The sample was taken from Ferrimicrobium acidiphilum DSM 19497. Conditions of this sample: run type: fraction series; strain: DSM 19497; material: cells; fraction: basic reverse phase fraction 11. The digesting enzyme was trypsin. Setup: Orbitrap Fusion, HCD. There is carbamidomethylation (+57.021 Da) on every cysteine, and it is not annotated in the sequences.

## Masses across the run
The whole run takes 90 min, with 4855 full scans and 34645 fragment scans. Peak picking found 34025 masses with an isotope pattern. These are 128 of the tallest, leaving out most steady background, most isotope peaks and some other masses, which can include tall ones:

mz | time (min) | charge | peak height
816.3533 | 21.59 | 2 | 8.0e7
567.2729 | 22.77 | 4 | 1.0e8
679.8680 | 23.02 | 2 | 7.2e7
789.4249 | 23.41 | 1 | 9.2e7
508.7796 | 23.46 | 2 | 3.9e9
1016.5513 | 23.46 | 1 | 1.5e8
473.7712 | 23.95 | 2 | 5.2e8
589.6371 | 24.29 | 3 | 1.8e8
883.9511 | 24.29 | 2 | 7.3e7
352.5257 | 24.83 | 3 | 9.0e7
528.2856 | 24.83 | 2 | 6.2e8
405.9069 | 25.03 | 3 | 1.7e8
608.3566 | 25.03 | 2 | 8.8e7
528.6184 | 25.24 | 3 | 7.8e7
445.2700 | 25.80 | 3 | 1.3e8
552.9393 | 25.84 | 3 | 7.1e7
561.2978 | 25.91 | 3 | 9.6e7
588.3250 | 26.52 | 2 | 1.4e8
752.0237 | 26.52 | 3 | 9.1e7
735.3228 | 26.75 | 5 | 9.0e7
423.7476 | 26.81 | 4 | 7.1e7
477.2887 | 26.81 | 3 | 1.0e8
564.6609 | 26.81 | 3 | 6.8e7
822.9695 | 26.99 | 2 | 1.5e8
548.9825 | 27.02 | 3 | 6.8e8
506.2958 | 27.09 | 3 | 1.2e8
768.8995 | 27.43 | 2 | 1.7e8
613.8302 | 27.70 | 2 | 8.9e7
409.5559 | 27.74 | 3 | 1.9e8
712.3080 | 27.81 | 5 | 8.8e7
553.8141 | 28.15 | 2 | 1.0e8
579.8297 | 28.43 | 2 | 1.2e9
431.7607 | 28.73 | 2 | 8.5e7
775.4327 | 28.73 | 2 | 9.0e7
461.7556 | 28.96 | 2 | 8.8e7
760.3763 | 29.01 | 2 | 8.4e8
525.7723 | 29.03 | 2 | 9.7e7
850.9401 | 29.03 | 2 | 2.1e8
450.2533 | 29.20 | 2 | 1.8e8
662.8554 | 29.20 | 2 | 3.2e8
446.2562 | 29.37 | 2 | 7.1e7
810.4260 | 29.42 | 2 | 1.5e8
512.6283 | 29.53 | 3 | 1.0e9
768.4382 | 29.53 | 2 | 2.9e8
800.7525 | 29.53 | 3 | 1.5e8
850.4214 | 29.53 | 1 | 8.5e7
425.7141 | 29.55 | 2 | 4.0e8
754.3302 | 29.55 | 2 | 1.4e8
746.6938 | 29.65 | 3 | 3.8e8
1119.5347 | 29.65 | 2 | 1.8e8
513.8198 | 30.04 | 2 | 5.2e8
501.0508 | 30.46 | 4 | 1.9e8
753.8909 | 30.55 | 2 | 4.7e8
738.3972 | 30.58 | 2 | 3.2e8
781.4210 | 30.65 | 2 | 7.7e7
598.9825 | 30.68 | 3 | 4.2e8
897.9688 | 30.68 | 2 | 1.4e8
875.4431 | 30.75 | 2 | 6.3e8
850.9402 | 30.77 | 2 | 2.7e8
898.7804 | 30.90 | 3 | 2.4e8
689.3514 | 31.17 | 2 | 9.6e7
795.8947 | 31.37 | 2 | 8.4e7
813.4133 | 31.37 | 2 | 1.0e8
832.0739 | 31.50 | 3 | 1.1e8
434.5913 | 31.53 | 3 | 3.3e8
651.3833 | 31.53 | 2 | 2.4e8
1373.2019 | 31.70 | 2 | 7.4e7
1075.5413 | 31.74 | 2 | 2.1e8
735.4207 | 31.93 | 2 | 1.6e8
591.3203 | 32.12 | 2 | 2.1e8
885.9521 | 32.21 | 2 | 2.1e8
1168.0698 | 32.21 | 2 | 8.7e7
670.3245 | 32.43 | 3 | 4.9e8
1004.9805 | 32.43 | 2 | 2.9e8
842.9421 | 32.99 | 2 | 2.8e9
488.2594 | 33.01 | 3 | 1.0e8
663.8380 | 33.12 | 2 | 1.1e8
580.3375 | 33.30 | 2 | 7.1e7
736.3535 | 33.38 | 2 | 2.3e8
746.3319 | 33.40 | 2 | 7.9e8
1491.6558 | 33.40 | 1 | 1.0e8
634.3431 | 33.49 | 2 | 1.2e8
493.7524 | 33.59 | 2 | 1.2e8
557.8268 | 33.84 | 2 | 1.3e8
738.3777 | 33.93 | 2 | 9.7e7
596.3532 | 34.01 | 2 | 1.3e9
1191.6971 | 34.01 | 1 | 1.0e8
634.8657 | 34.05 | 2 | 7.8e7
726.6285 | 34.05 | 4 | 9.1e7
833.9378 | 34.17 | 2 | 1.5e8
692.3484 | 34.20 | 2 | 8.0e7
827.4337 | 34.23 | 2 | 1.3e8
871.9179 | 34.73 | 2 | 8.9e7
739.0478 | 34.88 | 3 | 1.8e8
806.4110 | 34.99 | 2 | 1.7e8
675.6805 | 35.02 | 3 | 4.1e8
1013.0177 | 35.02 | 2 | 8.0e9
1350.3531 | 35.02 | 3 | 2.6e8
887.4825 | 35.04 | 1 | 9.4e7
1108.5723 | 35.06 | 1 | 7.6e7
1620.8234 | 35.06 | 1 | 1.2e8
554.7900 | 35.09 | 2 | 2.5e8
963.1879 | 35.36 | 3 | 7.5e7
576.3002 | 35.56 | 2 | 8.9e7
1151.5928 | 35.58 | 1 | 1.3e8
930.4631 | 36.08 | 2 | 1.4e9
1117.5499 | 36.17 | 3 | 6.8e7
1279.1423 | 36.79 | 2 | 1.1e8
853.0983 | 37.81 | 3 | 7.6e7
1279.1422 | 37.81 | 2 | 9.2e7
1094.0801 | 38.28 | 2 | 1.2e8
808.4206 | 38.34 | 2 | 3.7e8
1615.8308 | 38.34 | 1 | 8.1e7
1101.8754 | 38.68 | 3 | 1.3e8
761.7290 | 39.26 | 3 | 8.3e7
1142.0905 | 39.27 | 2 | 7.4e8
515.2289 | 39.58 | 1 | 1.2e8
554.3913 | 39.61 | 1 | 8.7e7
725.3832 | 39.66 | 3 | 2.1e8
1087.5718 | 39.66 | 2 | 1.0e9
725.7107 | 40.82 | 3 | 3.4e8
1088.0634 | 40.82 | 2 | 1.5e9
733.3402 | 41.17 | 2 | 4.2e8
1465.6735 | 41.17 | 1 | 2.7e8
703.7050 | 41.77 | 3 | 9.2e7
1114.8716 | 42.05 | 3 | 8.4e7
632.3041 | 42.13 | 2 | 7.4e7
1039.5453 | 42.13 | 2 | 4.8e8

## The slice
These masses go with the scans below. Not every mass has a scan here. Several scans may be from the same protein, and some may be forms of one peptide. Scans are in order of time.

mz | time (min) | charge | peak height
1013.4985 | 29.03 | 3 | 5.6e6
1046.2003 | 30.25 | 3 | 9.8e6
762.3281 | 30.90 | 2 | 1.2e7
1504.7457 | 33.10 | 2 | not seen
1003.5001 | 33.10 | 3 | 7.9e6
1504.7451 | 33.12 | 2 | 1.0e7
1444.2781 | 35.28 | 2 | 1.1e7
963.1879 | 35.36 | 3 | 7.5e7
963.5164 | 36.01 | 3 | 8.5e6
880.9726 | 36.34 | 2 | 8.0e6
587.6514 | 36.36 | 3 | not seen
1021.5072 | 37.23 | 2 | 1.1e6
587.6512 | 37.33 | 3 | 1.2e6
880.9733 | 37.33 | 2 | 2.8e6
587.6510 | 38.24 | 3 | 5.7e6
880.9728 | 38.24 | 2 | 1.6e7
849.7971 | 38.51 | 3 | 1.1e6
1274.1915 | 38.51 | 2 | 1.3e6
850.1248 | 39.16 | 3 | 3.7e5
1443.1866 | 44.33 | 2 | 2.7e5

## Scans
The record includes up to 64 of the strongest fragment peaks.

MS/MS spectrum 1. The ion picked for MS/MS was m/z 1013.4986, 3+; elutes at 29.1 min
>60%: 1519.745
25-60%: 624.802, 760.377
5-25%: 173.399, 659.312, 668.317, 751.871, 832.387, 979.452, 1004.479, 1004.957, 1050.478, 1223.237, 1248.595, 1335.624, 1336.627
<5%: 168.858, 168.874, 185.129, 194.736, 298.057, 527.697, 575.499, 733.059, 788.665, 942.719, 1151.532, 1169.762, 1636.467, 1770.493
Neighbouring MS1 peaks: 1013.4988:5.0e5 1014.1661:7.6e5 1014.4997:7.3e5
Interpretation: NKEGVITGFCQWVPAPAVNGYSLDLM(+15.99)R (confidence 0.60)
From: Lysylphosphatidylglycerol biosynthesis bifunctional protein LysX (lysX, A0A0D8FWZ3), if the peptide is right
Assigned peaks:
- 1519.745: b13
- 760.377: b13++
- 751.871: b13-NH3++

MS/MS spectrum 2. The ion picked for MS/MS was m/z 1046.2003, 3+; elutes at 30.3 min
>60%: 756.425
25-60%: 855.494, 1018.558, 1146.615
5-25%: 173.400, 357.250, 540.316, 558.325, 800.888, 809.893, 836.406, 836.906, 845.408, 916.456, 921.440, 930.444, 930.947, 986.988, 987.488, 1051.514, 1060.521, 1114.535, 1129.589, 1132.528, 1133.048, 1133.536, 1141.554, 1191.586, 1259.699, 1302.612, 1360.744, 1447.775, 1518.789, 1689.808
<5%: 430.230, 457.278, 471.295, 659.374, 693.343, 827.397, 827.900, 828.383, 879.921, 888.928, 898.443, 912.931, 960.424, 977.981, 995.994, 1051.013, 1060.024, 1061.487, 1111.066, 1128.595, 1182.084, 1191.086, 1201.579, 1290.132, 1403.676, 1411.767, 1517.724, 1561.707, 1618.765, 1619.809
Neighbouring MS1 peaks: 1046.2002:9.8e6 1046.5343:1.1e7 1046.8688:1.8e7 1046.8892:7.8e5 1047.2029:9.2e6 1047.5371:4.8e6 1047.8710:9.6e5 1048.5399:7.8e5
Interpretation: KSQLTPTCPTSTTNTASTLQYVPSTNPLK (confidence 0.99)
From: Protein translocase subunit SecD (secD, A0A0D8FXC6)
Assigned peaks:
- 756.425: b7
- 1018.558: y9
- 1146.615: y10
- 855.494: y8
- 558.325: b5
- 1447.775: y13
- 1259.699: y11
- 916.456: b8
- 1129.589: y10-NH3
- 987.488: b19-NH3++
- 1141.554: b21++
- 1360.744: y12
- 930.947: b18-NH3++
- 836.906: b16-NH3++
- 1191.586: b22++ isotope
- 1060.521: b20++ isotope
- 540.316: b5-H2O
- 1132.528: b21-H2O++
- 845.408: b16++
- 836.406: b16-H2O++
- 1133.048: b21-NH3++
- 809.893: b15++
- 1689.808: b16
- 986.988: b19-H2O++
- 930.444: b18-H2O++
- 800.888: b15-H2O++
- 1051.514: b20-NH3++
- 357.250: y3
- 1060.024: b20++
- 457.278: b4
- 1403.676: b13
- 995.994: b19++
- 1191.086: b22++
- 1111.066: y21++
- 1290.132: y24++
- 879.921: b17-H2O++
- 1517.724: b14
- 1182.084: b22-H2O++
- 1201.579: b11
- 471.295: y4
- 888.928: b17++
- 1618.765: b15
- 693.343: b13-H2O++
- 898.443: b8-H2O
- 1051.013: b20-H2O++
- 430.230: int(SQLT)
- 1128.595: y10-H2O
- 659.374: y6

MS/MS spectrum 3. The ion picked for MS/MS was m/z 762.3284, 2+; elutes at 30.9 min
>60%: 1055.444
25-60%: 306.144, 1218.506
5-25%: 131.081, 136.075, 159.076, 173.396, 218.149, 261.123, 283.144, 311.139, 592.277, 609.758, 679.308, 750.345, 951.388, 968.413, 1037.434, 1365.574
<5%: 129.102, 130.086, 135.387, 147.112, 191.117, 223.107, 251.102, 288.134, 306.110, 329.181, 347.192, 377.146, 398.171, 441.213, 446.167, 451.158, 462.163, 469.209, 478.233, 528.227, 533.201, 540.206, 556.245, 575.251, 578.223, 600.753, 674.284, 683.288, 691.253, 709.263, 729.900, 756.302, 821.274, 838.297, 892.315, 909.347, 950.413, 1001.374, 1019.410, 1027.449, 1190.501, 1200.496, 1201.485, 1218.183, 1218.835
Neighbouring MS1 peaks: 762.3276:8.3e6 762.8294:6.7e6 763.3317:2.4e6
Interpretation: unassigned

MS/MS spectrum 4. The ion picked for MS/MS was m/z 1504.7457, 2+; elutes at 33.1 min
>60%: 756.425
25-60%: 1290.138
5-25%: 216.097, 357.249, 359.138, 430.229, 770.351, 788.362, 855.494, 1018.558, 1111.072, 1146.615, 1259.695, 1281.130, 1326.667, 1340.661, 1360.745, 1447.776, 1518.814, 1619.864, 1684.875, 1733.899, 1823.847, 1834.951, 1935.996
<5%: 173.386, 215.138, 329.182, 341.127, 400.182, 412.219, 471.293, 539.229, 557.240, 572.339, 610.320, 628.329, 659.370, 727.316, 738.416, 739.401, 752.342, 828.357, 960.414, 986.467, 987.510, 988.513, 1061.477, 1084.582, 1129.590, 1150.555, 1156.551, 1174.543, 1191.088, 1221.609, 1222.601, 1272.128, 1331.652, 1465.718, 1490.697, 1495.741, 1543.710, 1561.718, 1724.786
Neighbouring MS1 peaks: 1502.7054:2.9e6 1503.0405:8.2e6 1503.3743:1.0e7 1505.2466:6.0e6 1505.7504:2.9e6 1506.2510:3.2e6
Relative to scan 2, this peptide measures about 128.10 Da lighter. Shared peaks include scan 2's y8, y9, y10, y11, y12, y13, y21++ and y24++. Shifted by that mass: that scan's b4 to 329.182 (b3 here), b5 to 430.229 (b4 here), b7 to 628.329 (b6 here), b8 to 788.362 (b7 here), b16 to 1561.718 (b15 here).
Interpretation: SQLTPTCPTSTTNTASTLQYVPSTNPLK (confidence 0.99)
From: Protein translocase subunit SecD (secD, A0A0D8FXC6)
Assigned peaks:
- 756.425: y7
- 1290.138: y24++
- 855.494: y8
- 1018.558: y9
- 1447.776: y13
- 1146.615: y10
- 1340.661: y25++
- 1518.814: y14
- 1834.951: y17
- 357.249: y3
- 430.229: b4
- 216.097: b2
- 1259.695: y11
- 770.351: b7-H2O
- 1360.745: y12
- 1619.864: y15
- 1733.899: y16
- 788.362: b7
- 1935.996: y18
- 1281.130: y24-H2O++
- 359.138: int(PTC)
- 1111.072: y21++
- 329.182: b3
- 341.127: int(PTC-H2O)
- 1129.590: y10-NH3
- 610.320: b6-H2O
- 1191.088: y22++
- 739.401: y7-NH3
- 471.293: y4
- 1561.718: b15
- 557.240: int(PTCPT)
- 738.416: y7-H2O
- 412.219: b4-H2O
- 1495.741: prec-H2O++
- 628.329: b6
- 659.370: y6
- 1331.652: y25-H2O++
- 215.138: int(LT)
- 400.182: int(PSTN)
- 572.339: y5
- 1543.710: b15-H2O
- 986.467: b9
- 1174.543: b11

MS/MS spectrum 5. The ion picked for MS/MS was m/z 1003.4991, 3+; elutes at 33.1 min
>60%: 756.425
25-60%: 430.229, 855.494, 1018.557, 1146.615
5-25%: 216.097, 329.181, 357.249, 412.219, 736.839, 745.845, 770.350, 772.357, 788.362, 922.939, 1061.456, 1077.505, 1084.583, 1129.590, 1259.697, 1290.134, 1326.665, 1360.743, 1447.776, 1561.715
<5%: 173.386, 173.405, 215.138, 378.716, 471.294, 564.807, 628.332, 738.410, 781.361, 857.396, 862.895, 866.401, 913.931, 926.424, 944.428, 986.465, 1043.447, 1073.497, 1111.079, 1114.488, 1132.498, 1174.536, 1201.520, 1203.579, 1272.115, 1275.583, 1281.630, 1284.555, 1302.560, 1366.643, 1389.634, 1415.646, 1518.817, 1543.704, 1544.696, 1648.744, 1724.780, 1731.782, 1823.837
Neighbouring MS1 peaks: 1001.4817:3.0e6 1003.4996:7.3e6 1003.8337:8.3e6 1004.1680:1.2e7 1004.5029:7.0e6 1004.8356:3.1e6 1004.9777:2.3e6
The same neutral mass as scan 4, in a different charge state and at about the same time. The peaks in common include scan 4's y9, y10, y11, y12, y13, y14, y21++ and y24++.
Interpretation: SQLTPTCPTSTTNTASTLQYVPSTNPLK (confidence 0.99)
From: Protein translocase subunit SecD (secD, A0A0D8FXC6)
Assigned peaks:
- 756.425: y7
- 1018.557: y9
- 1146.615: y10
- 855.494: y8
- 430.229: b4
- 788.362: b7
- 1129.590: y10-NH3
- 216.097: b2
- 1259.697: y11
- 1290.134: y24++
- 1447.776: y13
- 1561.715: b15
- 329.181: b3
- 412.219: b4-H2O
- 770.350: b7-H2O
- 357.249: y3
- 1360.743: y12
- 986.465: b9
- 1111.079: y21++
- 1731.782: b17-H2O
- 1544.696: b15-NH3
- 1389.634: b13
- 1281.630: y24-NH3++
- 1518.817: y14
- 215.138: int(LT)
- 378.716: y7++
- 471.294: y4
- 1543.704: b15-H2O
- 1275.583: b12
- 1648.744: b16
- 628.332: b6
- 1073.497: b10
- 564.807: y10-H2O++
- 738.410: y7-H2O
- 1174.536: b11

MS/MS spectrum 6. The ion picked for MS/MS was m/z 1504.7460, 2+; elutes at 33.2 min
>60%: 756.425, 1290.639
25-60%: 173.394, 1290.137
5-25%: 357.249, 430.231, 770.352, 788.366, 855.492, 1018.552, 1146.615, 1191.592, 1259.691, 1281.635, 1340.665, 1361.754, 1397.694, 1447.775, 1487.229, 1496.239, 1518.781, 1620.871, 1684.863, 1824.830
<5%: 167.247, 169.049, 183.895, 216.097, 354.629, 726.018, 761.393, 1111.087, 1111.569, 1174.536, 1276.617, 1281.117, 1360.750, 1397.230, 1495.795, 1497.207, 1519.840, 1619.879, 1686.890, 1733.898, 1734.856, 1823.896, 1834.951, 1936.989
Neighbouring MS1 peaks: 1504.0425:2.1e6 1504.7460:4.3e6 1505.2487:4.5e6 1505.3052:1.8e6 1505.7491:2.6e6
Same precursor as scan 4 and at about the same time. Shared peaks include that scan's y12, y13, y15, y16, y17, y21++, y24++ and y25++.
Interpretation: SQLTPTCPTSTTNTASTLQYVPSTNPLK (confidence 0.99)
From: Protein translocase subunit SecD (secD, A0A0D8FXC6)
Assigned peaks:
- 756.425: y7
- 1290.639: y24++ isotope
- 1290.137: y24++
- 1496.239: prec-NH3++
- 855.492: y8
- 1340.665: y25++
- 1447.775: y13
- 788.366: b7
- 1018.552: y9
- 1146.615: y10
- 1259.691: y11
- 1281.635: y24-NH3++
- 770.352: b7-H2O
- 357.249: y3
- 430.231: b4
- 1361.754: y12 isotope
- 1620.871: y15 isotope
- 1281.117: y24-H2O++
- 216.097: b2
- 1397.230: y26++
- 1834.951: y17
- 1733.898: y16
- 1174.536: b11
- 1619.879: y15
- 1360.750: y12
- 1111.087: y21++

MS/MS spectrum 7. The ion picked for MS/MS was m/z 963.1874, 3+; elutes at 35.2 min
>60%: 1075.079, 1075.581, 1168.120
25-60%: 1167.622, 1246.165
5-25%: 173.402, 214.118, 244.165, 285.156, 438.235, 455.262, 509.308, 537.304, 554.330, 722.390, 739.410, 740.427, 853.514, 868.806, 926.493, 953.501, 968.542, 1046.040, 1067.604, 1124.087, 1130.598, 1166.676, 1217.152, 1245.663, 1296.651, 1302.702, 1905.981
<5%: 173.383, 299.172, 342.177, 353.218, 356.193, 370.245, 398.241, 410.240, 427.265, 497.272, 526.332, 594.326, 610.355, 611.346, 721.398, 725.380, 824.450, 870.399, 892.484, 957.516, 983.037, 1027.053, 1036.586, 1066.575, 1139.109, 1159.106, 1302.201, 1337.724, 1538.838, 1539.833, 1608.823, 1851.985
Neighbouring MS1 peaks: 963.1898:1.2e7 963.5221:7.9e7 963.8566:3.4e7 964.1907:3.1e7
Interpretation: VNALGVGQPSIGQQGSDIVVDLPGVKDPK (confidence 0.99)
From: Protein translocase subunit SecD (secD, A0A0D8FXC6)
Assigned peaks:
- 1075.581: b12-H2O
- 1075.079: y21++
- 1168.120: y23++ isotope
- 1246.165: y25++ isotope
- 1167.622: y23++
- 1245.663: y25++
- 244.165: y2
- 285.156: b3
- 740.427: y7
- 739.410: b8
- 853.514: y8
- 455.262: b5
- 554.330: b6
- 1067.604: y10
- 214.118: b2
- 1217.152: y24++
- 537.304: b6-NH3
- 1302.702: y26++ isotope
- 926.493: y18++
- 1130.598: y22-NH3++
- 438.235: b5-NH3
- 722.390: b8-NH3
- 968.542: y9
- 1166.676: y11
- 398.241: b4
- 1139.109: y22++
- 497.272: int(PGVKD)
- 1066.575: y21-NH3++
- 1302.201: y26++
- 342.177: int(GVGQ)
- 1159.106: y23-NH3++
- 611.346: b7
- 721.398: b8-H2O
- 299.172: int(NAL)
- 370.245: a4
- 526.332: a6
- 356.193: int(NALG)
- 1036.586: b11
- 1851.985: y18
- 957.516: prec-NH3+++
- 594.326: b7-NH3
- 1539.833: y15 isotope
- 1538.838: y15
- 1337.724: y27++
- 983.037: y19++
- 427.265: y8++

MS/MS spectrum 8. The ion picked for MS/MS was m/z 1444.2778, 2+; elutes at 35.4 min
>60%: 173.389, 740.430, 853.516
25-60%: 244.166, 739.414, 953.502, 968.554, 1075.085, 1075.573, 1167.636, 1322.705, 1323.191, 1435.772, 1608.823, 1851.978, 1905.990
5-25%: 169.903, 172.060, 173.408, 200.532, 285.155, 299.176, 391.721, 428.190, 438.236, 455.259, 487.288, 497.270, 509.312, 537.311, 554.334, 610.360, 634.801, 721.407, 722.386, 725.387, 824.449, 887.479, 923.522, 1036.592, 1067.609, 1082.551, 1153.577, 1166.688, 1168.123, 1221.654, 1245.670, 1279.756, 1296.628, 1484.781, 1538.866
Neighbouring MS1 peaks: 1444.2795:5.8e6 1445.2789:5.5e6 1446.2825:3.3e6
The same neutral mass as scan 7, in a different charge state and at about the same time. The peaks in common include scan 7's y9, y10, y11, y15, y18, y21++, y23++ and y25++.
Interpretation: VNALGVGQPSIGQQGSDIVVDLPGVKDPK (confidence 0.99)
From: Protein translocase subunit SecD (secD, A0A0D8FXC6)
Assigned peaks:
- 740.430: y7
- 853.516: y8
- 1322.705: b27++
- 1851.978: y18
- 244.166: y2
- 1608.823: b17
- 739.414: b8
- 1435.772: prec-NH3++
- 1075.085: y21++
- 968.554: y9
- 1167.636: y23++
- 1075.573: b12-H2O
- 1067.609: y10
- 455.259: b5
- 1036.592: b11
- 1279.756: y12
- 497.270: int(PGVKD)
- 1538.866: y15
- 1166.688: y11
- 554.334: b6
- 1245.670: y25++
- 487.288: y4
- 1221.654: b13
- 537.311: b6-NH3
- 285.155: b3
- 721.407: b8-H2O
- 722.386: b8-NH3
- 438.236: b5-NH3

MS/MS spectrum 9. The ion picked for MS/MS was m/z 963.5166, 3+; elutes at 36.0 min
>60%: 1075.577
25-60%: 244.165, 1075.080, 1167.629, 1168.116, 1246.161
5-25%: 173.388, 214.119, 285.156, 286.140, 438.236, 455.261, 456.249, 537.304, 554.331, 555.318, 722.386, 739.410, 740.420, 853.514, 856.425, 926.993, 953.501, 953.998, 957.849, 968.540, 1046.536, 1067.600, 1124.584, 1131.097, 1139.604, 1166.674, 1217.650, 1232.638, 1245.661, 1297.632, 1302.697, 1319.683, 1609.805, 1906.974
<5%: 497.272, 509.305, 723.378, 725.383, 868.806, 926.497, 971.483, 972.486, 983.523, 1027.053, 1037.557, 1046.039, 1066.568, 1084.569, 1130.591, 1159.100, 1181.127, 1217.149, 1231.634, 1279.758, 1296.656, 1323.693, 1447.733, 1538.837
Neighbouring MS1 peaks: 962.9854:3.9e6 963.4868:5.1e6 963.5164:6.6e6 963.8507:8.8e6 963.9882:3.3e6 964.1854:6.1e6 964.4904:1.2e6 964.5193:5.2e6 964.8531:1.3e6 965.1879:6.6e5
Interpretation: VNALGVGQPSIGQ(+0.98)QGSDIVVDLPGVKDPK (confidence 0.40); alternatively VNALGVGQPSIGQQ(+0.98)GSDIVVDLPGVKDPK (confidence 0.40); alternatively VNALGVGQ(+0.98)PSIGQQGSDIVVDLPGVKDPK (confidence 0.05)
From: Protein translocase subunit SecD (secD, A0A0D8FXC6)
Assigned peaks (best match):
- 1075.577: y21++
- 1168.116: y23++
- 1246.161: y25++
- 244.165: y2
- 740.420: y7
- 285.156: b3
- 926.993: y18++
- 1217.650: y24++
- 853.514: y8
- 739.410: b8
- 1067.600: y10
- 455.261: b5
- 554.331: b6
- 1131.097: y22-NH3++
- 722.386: b8-NH3
- 1166.674: y11
- 1139.604: y22++
- 968.540: y9
- 537.304: b6-NH3
- 438.236: b5-NH3
- 1302.697: y26++
- 214.119: b2
- 1609.805: b17
- 957.849: prec-NH3+++
- 497.272: int(PGVKD)
- 1130.591: y22-H2O++
- 1066.568: y21-H2O++
- 1538.837: y15
- 1279.758: y12
- 868.806: y26+++
- 1159.100: y23-H2O++
- 983.523: y19++
- 1027.053: y20++

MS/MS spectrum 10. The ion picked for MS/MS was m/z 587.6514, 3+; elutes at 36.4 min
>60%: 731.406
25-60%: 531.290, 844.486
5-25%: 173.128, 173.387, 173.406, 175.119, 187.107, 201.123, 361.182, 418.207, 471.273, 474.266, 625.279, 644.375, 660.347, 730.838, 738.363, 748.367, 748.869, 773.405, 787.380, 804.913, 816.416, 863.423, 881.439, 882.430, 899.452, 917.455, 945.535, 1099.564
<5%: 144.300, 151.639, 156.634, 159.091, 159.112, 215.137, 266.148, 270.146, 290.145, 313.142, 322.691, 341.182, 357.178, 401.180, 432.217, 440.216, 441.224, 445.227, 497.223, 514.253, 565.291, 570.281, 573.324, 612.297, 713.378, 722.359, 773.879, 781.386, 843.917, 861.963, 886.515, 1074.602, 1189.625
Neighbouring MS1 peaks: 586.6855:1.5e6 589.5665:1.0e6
Interpretation: VSTATLNETISIIQN(+0.98)R (confidence 0.95)
From: Protein translocase subunit SecD (secD, A0A0D8FXC6)
Assigned peaks:
- 731.406: y6
- 531.290: y4
- 844.486: y7
- 644.375: y5
- 418.207: y3
- 945.535: y8
- 899.452: b9-H2O
- 816.416: b8
- 175.119: y1
- 173.128: int(IS-CO)
- 187.107: b2
- 1099.564: b11-H2O
- 201.123: int(IS)
- 917.455: b9
- 270.146: b3-H2O
- 573.324: b6
- 357.178: int(LNE)
- 401.180: y3-NH3
- 159.112: a2
- 514.253: y4-NH3
- 290.145: y2
- 322.691: y5++
- 266.148: y4++
- 341.182: b4-H2O
- 215.137: int(TL)

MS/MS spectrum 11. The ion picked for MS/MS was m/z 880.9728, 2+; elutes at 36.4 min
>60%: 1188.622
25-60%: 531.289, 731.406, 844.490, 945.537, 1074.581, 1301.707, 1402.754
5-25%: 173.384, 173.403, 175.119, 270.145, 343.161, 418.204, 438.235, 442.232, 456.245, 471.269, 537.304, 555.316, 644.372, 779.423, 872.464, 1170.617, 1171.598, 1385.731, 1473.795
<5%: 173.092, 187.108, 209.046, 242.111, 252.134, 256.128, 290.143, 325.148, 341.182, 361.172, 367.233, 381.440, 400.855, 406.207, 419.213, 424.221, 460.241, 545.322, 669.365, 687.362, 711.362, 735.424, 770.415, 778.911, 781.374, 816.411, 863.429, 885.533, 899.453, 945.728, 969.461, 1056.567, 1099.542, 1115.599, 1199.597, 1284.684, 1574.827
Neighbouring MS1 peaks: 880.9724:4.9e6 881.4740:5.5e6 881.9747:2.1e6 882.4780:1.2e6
Same neutral mass as scan 10, at another charge and at about the same time. The peaks in common include scan 10's y1, y2, y3, y4, y5, y6, y7 and y8.
Interpretation: VSTATLNETISIIQN(+0.98)R (confidence 0.85); alternatively VSTATLNETISIIQ(+0.98)NR (confidence 0.15)
From: Protein translocase subunit SecD (secD, A0A0D8FXC6)
Assigned peaks (best match):
- 1188.622: y10
- 731.406: y6
- 1301.707: y11
- 945.537: y8
- 1402.754: y12
- 1074.581: y9
- 531.289: y4
- 844.490: y7
- 418.204: y3
- 442.232: b5-H2O
- 270.145: b3-H2O
- 1473.795: y13
- 175.119: y1
- 1171.598: y10-NH3
- 644.372: y5
- 555.316: b6-H2O
- 1385.731: y12-NH3
- 1170.617: y10-H2O
- 872.464: prec-NH3++
- 1056.567: y9-H2O
- 1284.684: y11-NH3
- 341.182: b4-H2O
- 1574.827: y14
- 187.108: b2
- 778.911: y14-H2O++
- 361.172: int(STAT)
- 290.143: y2
- 460.241: b5
- 899.453: b9-H2O
- 816.411: b8
- 687.362: b7
- 173.092: int(TA)

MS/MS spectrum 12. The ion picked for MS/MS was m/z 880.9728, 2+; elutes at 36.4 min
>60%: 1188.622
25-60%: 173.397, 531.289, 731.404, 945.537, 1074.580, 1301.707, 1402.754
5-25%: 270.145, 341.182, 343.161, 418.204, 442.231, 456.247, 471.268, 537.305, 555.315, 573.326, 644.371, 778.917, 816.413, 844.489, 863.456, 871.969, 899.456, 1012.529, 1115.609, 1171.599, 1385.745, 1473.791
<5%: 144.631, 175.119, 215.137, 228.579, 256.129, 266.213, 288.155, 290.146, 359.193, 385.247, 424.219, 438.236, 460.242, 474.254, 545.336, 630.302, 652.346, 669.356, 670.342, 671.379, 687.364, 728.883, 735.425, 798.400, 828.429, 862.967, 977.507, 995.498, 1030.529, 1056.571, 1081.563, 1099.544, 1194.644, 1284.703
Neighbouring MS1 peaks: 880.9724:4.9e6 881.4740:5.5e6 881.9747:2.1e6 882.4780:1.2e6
The same precursor as scan 11 and at about the same time. The peaks in common include scan 11's y6, y7, y8, y9, y10, y11, y12 and y13.
Interpretation: VSTATLNETISIIQN(+0.98)R (confidence 0.95)
From: Protein translocase subunit SecD (secD, A0A0D8FXC6)
Assigned peaks:
- 1188.622: y10
- 731.404: y6
- 945.537: y8
- 1301.707: y11
- 1402.754: y12
- 1074.580: y9
- 531.289: y4
- 844.489: y7
- 418.204: y3
- 555.315: b6-H2O
- 871.969: prec-H2O++
- 778.917: y14-H2O++
- 1473.791: y13
- 644.371: y5
- 270.145: b3-H2O
- 442.231: b5-H2O
- 1171.599: y10-NH3
- 341.182: b4-H2O
- 573.326: b6
- 816.413: b8
- 1012.529: b10-H2O
- 290.146: y2
- 175.119: y1
- 687.364: b7
- 1056.571: y9-H2O
- 798.400: b8-H2O
- 359.193: b4
- 460.242: b5
- 670.342: b7-NH3
- 669.356: b7-H2O
- 288.155: b3
- 728.883: y13-NH3++
- 215.137: int(TL)

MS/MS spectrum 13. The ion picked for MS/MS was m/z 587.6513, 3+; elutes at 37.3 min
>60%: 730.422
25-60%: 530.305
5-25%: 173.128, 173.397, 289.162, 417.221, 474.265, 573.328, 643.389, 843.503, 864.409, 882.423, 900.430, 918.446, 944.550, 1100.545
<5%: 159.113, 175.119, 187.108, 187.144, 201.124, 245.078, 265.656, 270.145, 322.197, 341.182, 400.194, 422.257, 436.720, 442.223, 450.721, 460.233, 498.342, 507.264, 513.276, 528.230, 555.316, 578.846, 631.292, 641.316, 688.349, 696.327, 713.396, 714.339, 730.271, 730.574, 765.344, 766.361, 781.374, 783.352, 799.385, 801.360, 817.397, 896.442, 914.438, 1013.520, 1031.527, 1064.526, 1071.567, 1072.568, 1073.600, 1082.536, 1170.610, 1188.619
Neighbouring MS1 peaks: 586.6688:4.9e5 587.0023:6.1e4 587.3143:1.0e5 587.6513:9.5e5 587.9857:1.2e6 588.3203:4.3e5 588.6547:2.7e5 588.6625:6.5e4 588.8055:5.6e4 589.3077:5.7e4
The same precursor as scan 10. A modification may sit on another residue here, which would move the fragments between the two sites. Recurring here: that scan's b2, b6 and y1.
Interpretation: VSTATLN(+0.98)ETISIIQNR (confidence 0.99)
From: Protein translocase subunit SecD (secD, A0A0D8FXC6)
Assigned peaks:
- 730.422: y6
- 530.305: y4
- 643.389: y5
- 417.221: y3
- 900.430: b9-H2O
- 843.503: y7
- 173.128: int(IS-CO)
- 289.162: y2
- 918.446: b9
- 1100.545: b11-H2O
- 944.550: y8
- 573.328: b6
- 201.124: int(IS)
- 1188.619: y10
- 187.108: b2
- 817.397: b8
- 159.113: a2
- 1073.600: y9
- 799.385: b8-H2O
- 555.316: b6-H2O
- 270.145: b3-H2O
- 713.396: y6-NH3
- 400.194: y3-NH3
- 442.223: b5-H2O
- 513.276: y4-NH3
- 688.349: b7
- 1013.520: b10-H2O
- 422.257: y7++
- 265.656: y4++
- 175.119: y1
- 460.233: b5
- 245.078: int(N(+0.98)E)
- 341.182: b4-H2O
- 322.197: y5++
- 1170.610: y10-H2O
- 1031.527: b10

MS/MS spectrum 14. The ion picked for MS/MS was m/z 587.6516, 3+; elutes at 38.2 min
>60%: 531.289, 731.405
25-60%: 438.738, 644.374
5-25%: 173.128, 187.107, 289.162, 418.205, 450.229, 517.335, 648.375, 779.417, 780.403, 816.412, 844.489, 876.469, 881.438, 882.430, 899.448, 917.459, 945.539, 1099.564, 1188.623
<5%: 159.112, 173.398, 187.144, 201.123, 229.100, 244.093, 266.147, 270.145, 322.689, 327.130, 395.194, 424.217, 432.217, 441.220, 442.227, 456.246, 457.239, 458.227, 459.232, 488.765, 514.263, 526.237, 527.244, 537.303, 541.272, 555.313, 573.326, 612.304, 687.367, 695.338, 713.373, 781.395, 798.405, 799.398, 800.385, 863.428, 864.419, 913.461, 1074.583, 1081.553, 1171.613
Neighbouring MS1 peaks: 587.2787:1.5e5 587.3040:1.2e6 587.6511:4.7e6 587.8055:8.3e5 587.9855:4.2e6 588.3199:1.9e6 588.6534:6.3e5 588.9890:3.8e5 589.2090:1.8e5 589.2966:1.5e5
Same precursor as scan 10, but 2 min later. A modification may sit on another residue here, which would move the fragments between the two sites. Shared peaks include that scan's y3, y4, y4++, y5, y5++, y6, y7 and y8.
Interpretation: VSTATLNETISIIQ(+0.98)NR (confidence 0.95)
From: Protein translocase subunit SecD (secD, A0A0D8FXC6)
Assigned peaks:
- 731.405: y6
- 531.289: y4
- 644.374: y5
- 844.489: y7
- 418.205: y3
- 899.448: b9-H2O
- 945.539: y8
- 289.162: y2
- 1099.564: b11-H2O
- 173.128: int(IS-CO)
- 779.417: y14-NH3++
- 816.412: b8
- 917.459: b9
- 187.107: b2
- 1188.623: y10
- 555.313: b6-H2O
- 573.326: b6
- 1074.583: y9
- 270.145: b3-H2O
- 159.112: a2
- 201.123: int(IS)
- 687.367: b7
- 442.227: b5-H2O
- 798.405: b8-H2O
- 514.263: y4-NH3
- 244.093: int(NE)
- 322.689: y5++
- 266.147: y4++
- 458.227: int(TLNE)

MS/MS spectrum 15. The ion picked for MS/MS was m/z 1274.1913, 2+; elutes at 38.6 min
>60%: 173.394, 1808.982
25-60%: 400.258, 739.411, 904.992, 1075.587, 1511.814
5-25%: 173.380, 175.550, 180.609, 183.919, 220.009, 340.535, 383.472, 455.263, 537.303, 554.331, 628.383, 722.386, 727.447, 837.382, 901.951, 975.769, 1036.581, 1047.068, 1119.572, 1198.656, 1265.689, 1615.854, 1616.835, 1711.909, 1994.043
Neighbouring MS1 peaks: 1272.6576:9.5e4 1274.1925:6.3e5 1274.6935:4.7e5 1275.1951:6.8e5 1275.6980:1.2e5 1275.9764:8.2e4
Relative to scan 7, the neutral mass is about 340.17 Da lighter. The peaks in common include that scan's b5, b6, b8 and b11. Moved by the same mass, divided by the ion's charge: that scan's y7 to 400.258 (y4 here), y10 to 727.447 (y7 here), y15 to 1198.656 (y12 here), y18 to 1511.814 (y15 here), y21++ to 904.992 (y18++ here).
Interpretation: VNALGVGQPSIGQQGSDIVVDLPGVK (confidence 0.90)
From: Protein translocase subunit SecD (secD, A0A0D8FXC6)
Assigned peaks:
- 1808.982: y18
- 1511.814: y15
- 400.258: y4
- 739.411: b8
- 904.992: y18++
- 1075.587: y22++
- 1265.689: prec-NH3++
- 1036.581: b11
- 1994.043: y20
- 455.263: b5
- 1198.656: y12
- 727.447: y7
- 554.331: b6
- 537.303: b6-NH3
- 722.386: b8-NH3
- 1711.909: y17
- 1047.068: y21++

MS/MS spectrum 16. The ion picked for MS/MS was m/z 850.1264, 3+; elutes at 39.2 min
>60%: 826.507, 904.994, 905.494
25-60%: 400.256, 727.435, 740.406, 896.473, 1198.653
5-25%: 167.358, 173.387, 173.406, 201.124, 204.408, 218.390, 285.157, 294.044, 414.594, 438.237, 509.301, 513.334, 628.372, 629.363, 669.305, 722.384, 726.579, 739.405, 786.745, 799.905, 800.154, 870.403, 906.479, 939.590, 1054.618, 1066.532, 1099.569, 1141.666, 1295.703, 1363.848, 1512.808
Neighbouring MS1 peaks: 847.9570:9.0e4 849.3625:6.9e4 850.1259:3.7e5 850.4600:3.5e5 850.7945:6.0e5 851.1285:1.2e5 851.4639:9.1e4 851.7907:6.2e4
Interpretation: VNALGVGQPSIGQ(+0.98)QGSDIVVDLPGVK (confidence 0.35); alternatively VNALGVGQ(+0.98)PSIGQQGSDIVVDLPGVK (confidence 0.30); alternatively VNALGVGQPSIGQQ(+0.98)GSDIVVDLPGVK (confidence 0.20); alternatively VN(+0.98)ALGVGQPSIGQQGSDIVVDLPGVK (confidence 0.05)
From: Protein translocase subunit SecD (secD, A0A0D8FXC6)
Assigned peaks (best match):
- 905.494: y18++
- 826.507: y8
- 400.256: y4
- 727.435: y7
- 1198.653: y12
- 896.473: y18-H2O++
- 628.372: y6
- 939.590: y9
- 722.384: b8-NH3
- 1141.666: y11
- 739.405: b8
- 285.157: b3
- 906.479: b10-NH3
- 1512.808: y15
- 1054.618: y10
- 438.237: b5-NH3
- 513.334: y5
- 201.124: int(SI)

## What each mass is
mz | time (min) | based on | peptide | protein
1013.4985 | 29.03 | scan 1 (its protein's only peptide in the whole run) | NKEGVITGFCQWVPAPAVNGYSLDLM(+15.99)R (uncertain) | lysX, if the peptide is right (rests on one peptide)
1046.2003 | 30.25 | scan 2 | KSQLTPTCPTSTTNTASTLQYVPSTNPLK | secD
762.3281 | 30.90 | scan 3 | no label | -
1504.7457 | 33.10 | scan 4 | SQLTPTCPTSTTNTASTLQYVPSTNPLK | secD
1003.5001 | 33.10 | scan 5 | SQLTPTCPTSTTNTASTLQYVPSTNPLK | secD
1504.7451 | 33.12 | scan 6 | SQLTPTCPTSTTNTASTLQYVPSTNPLK | secD
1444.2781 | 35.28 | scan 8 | VNALGVGQPSIGQQGSDIVVDLPGVKDPK | secD
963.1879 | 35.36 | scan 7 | VNALGVGQPSIGQQGSDIVVDLPGVKDPK | secD
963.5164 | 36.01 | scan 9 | VNALGVGQPSIGQ(+0.98)QGSDIVVDLPGVKDPK (site uncertain) | secD
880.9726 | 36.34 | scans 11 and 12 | VSTATLNETISIIQN(+0.98)R | secD
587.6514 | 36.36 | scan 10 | VSTATLNETISIIQN(+0.98)R | secD
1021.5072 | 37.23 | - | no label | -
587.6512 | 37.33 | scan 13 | VSTATLN(+0.98)ETISIIQNR | secD
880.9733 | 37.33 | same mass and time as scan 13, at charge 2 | VSTATLN(+0.98)ETISIIQNR | secD
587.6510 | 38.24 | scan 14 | VSTATLNETISIIQ(+0.98)NR | secD
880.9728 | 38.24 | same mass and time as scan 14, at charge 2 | VSTATLNETISIIQ(+0.98)NR | secD
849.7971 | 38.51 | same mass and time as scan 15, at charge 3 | VNALGVGQPSIGQQGSDIVVDLPGVK | secD
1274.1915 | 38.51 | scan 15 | VNALGVGQPSIGQQGSDIVVDLPGVK | secD
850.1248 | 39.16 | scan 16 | VNALGVGQPSIGQ(+0.98)QGSDIVVDLPGVK (uncertain) | secD
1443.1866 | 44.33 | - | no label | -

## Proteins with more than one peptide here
- Scans 2, 4, 5, 6, 7, 8, 9, 10, 11, 12, 13, 14, 15 and 16: 5 peptides of Protein translocase subunit SecD (secD, A0A0D8FXC6). These scans cover residues 51-95 and 130-158 of its 500 residues.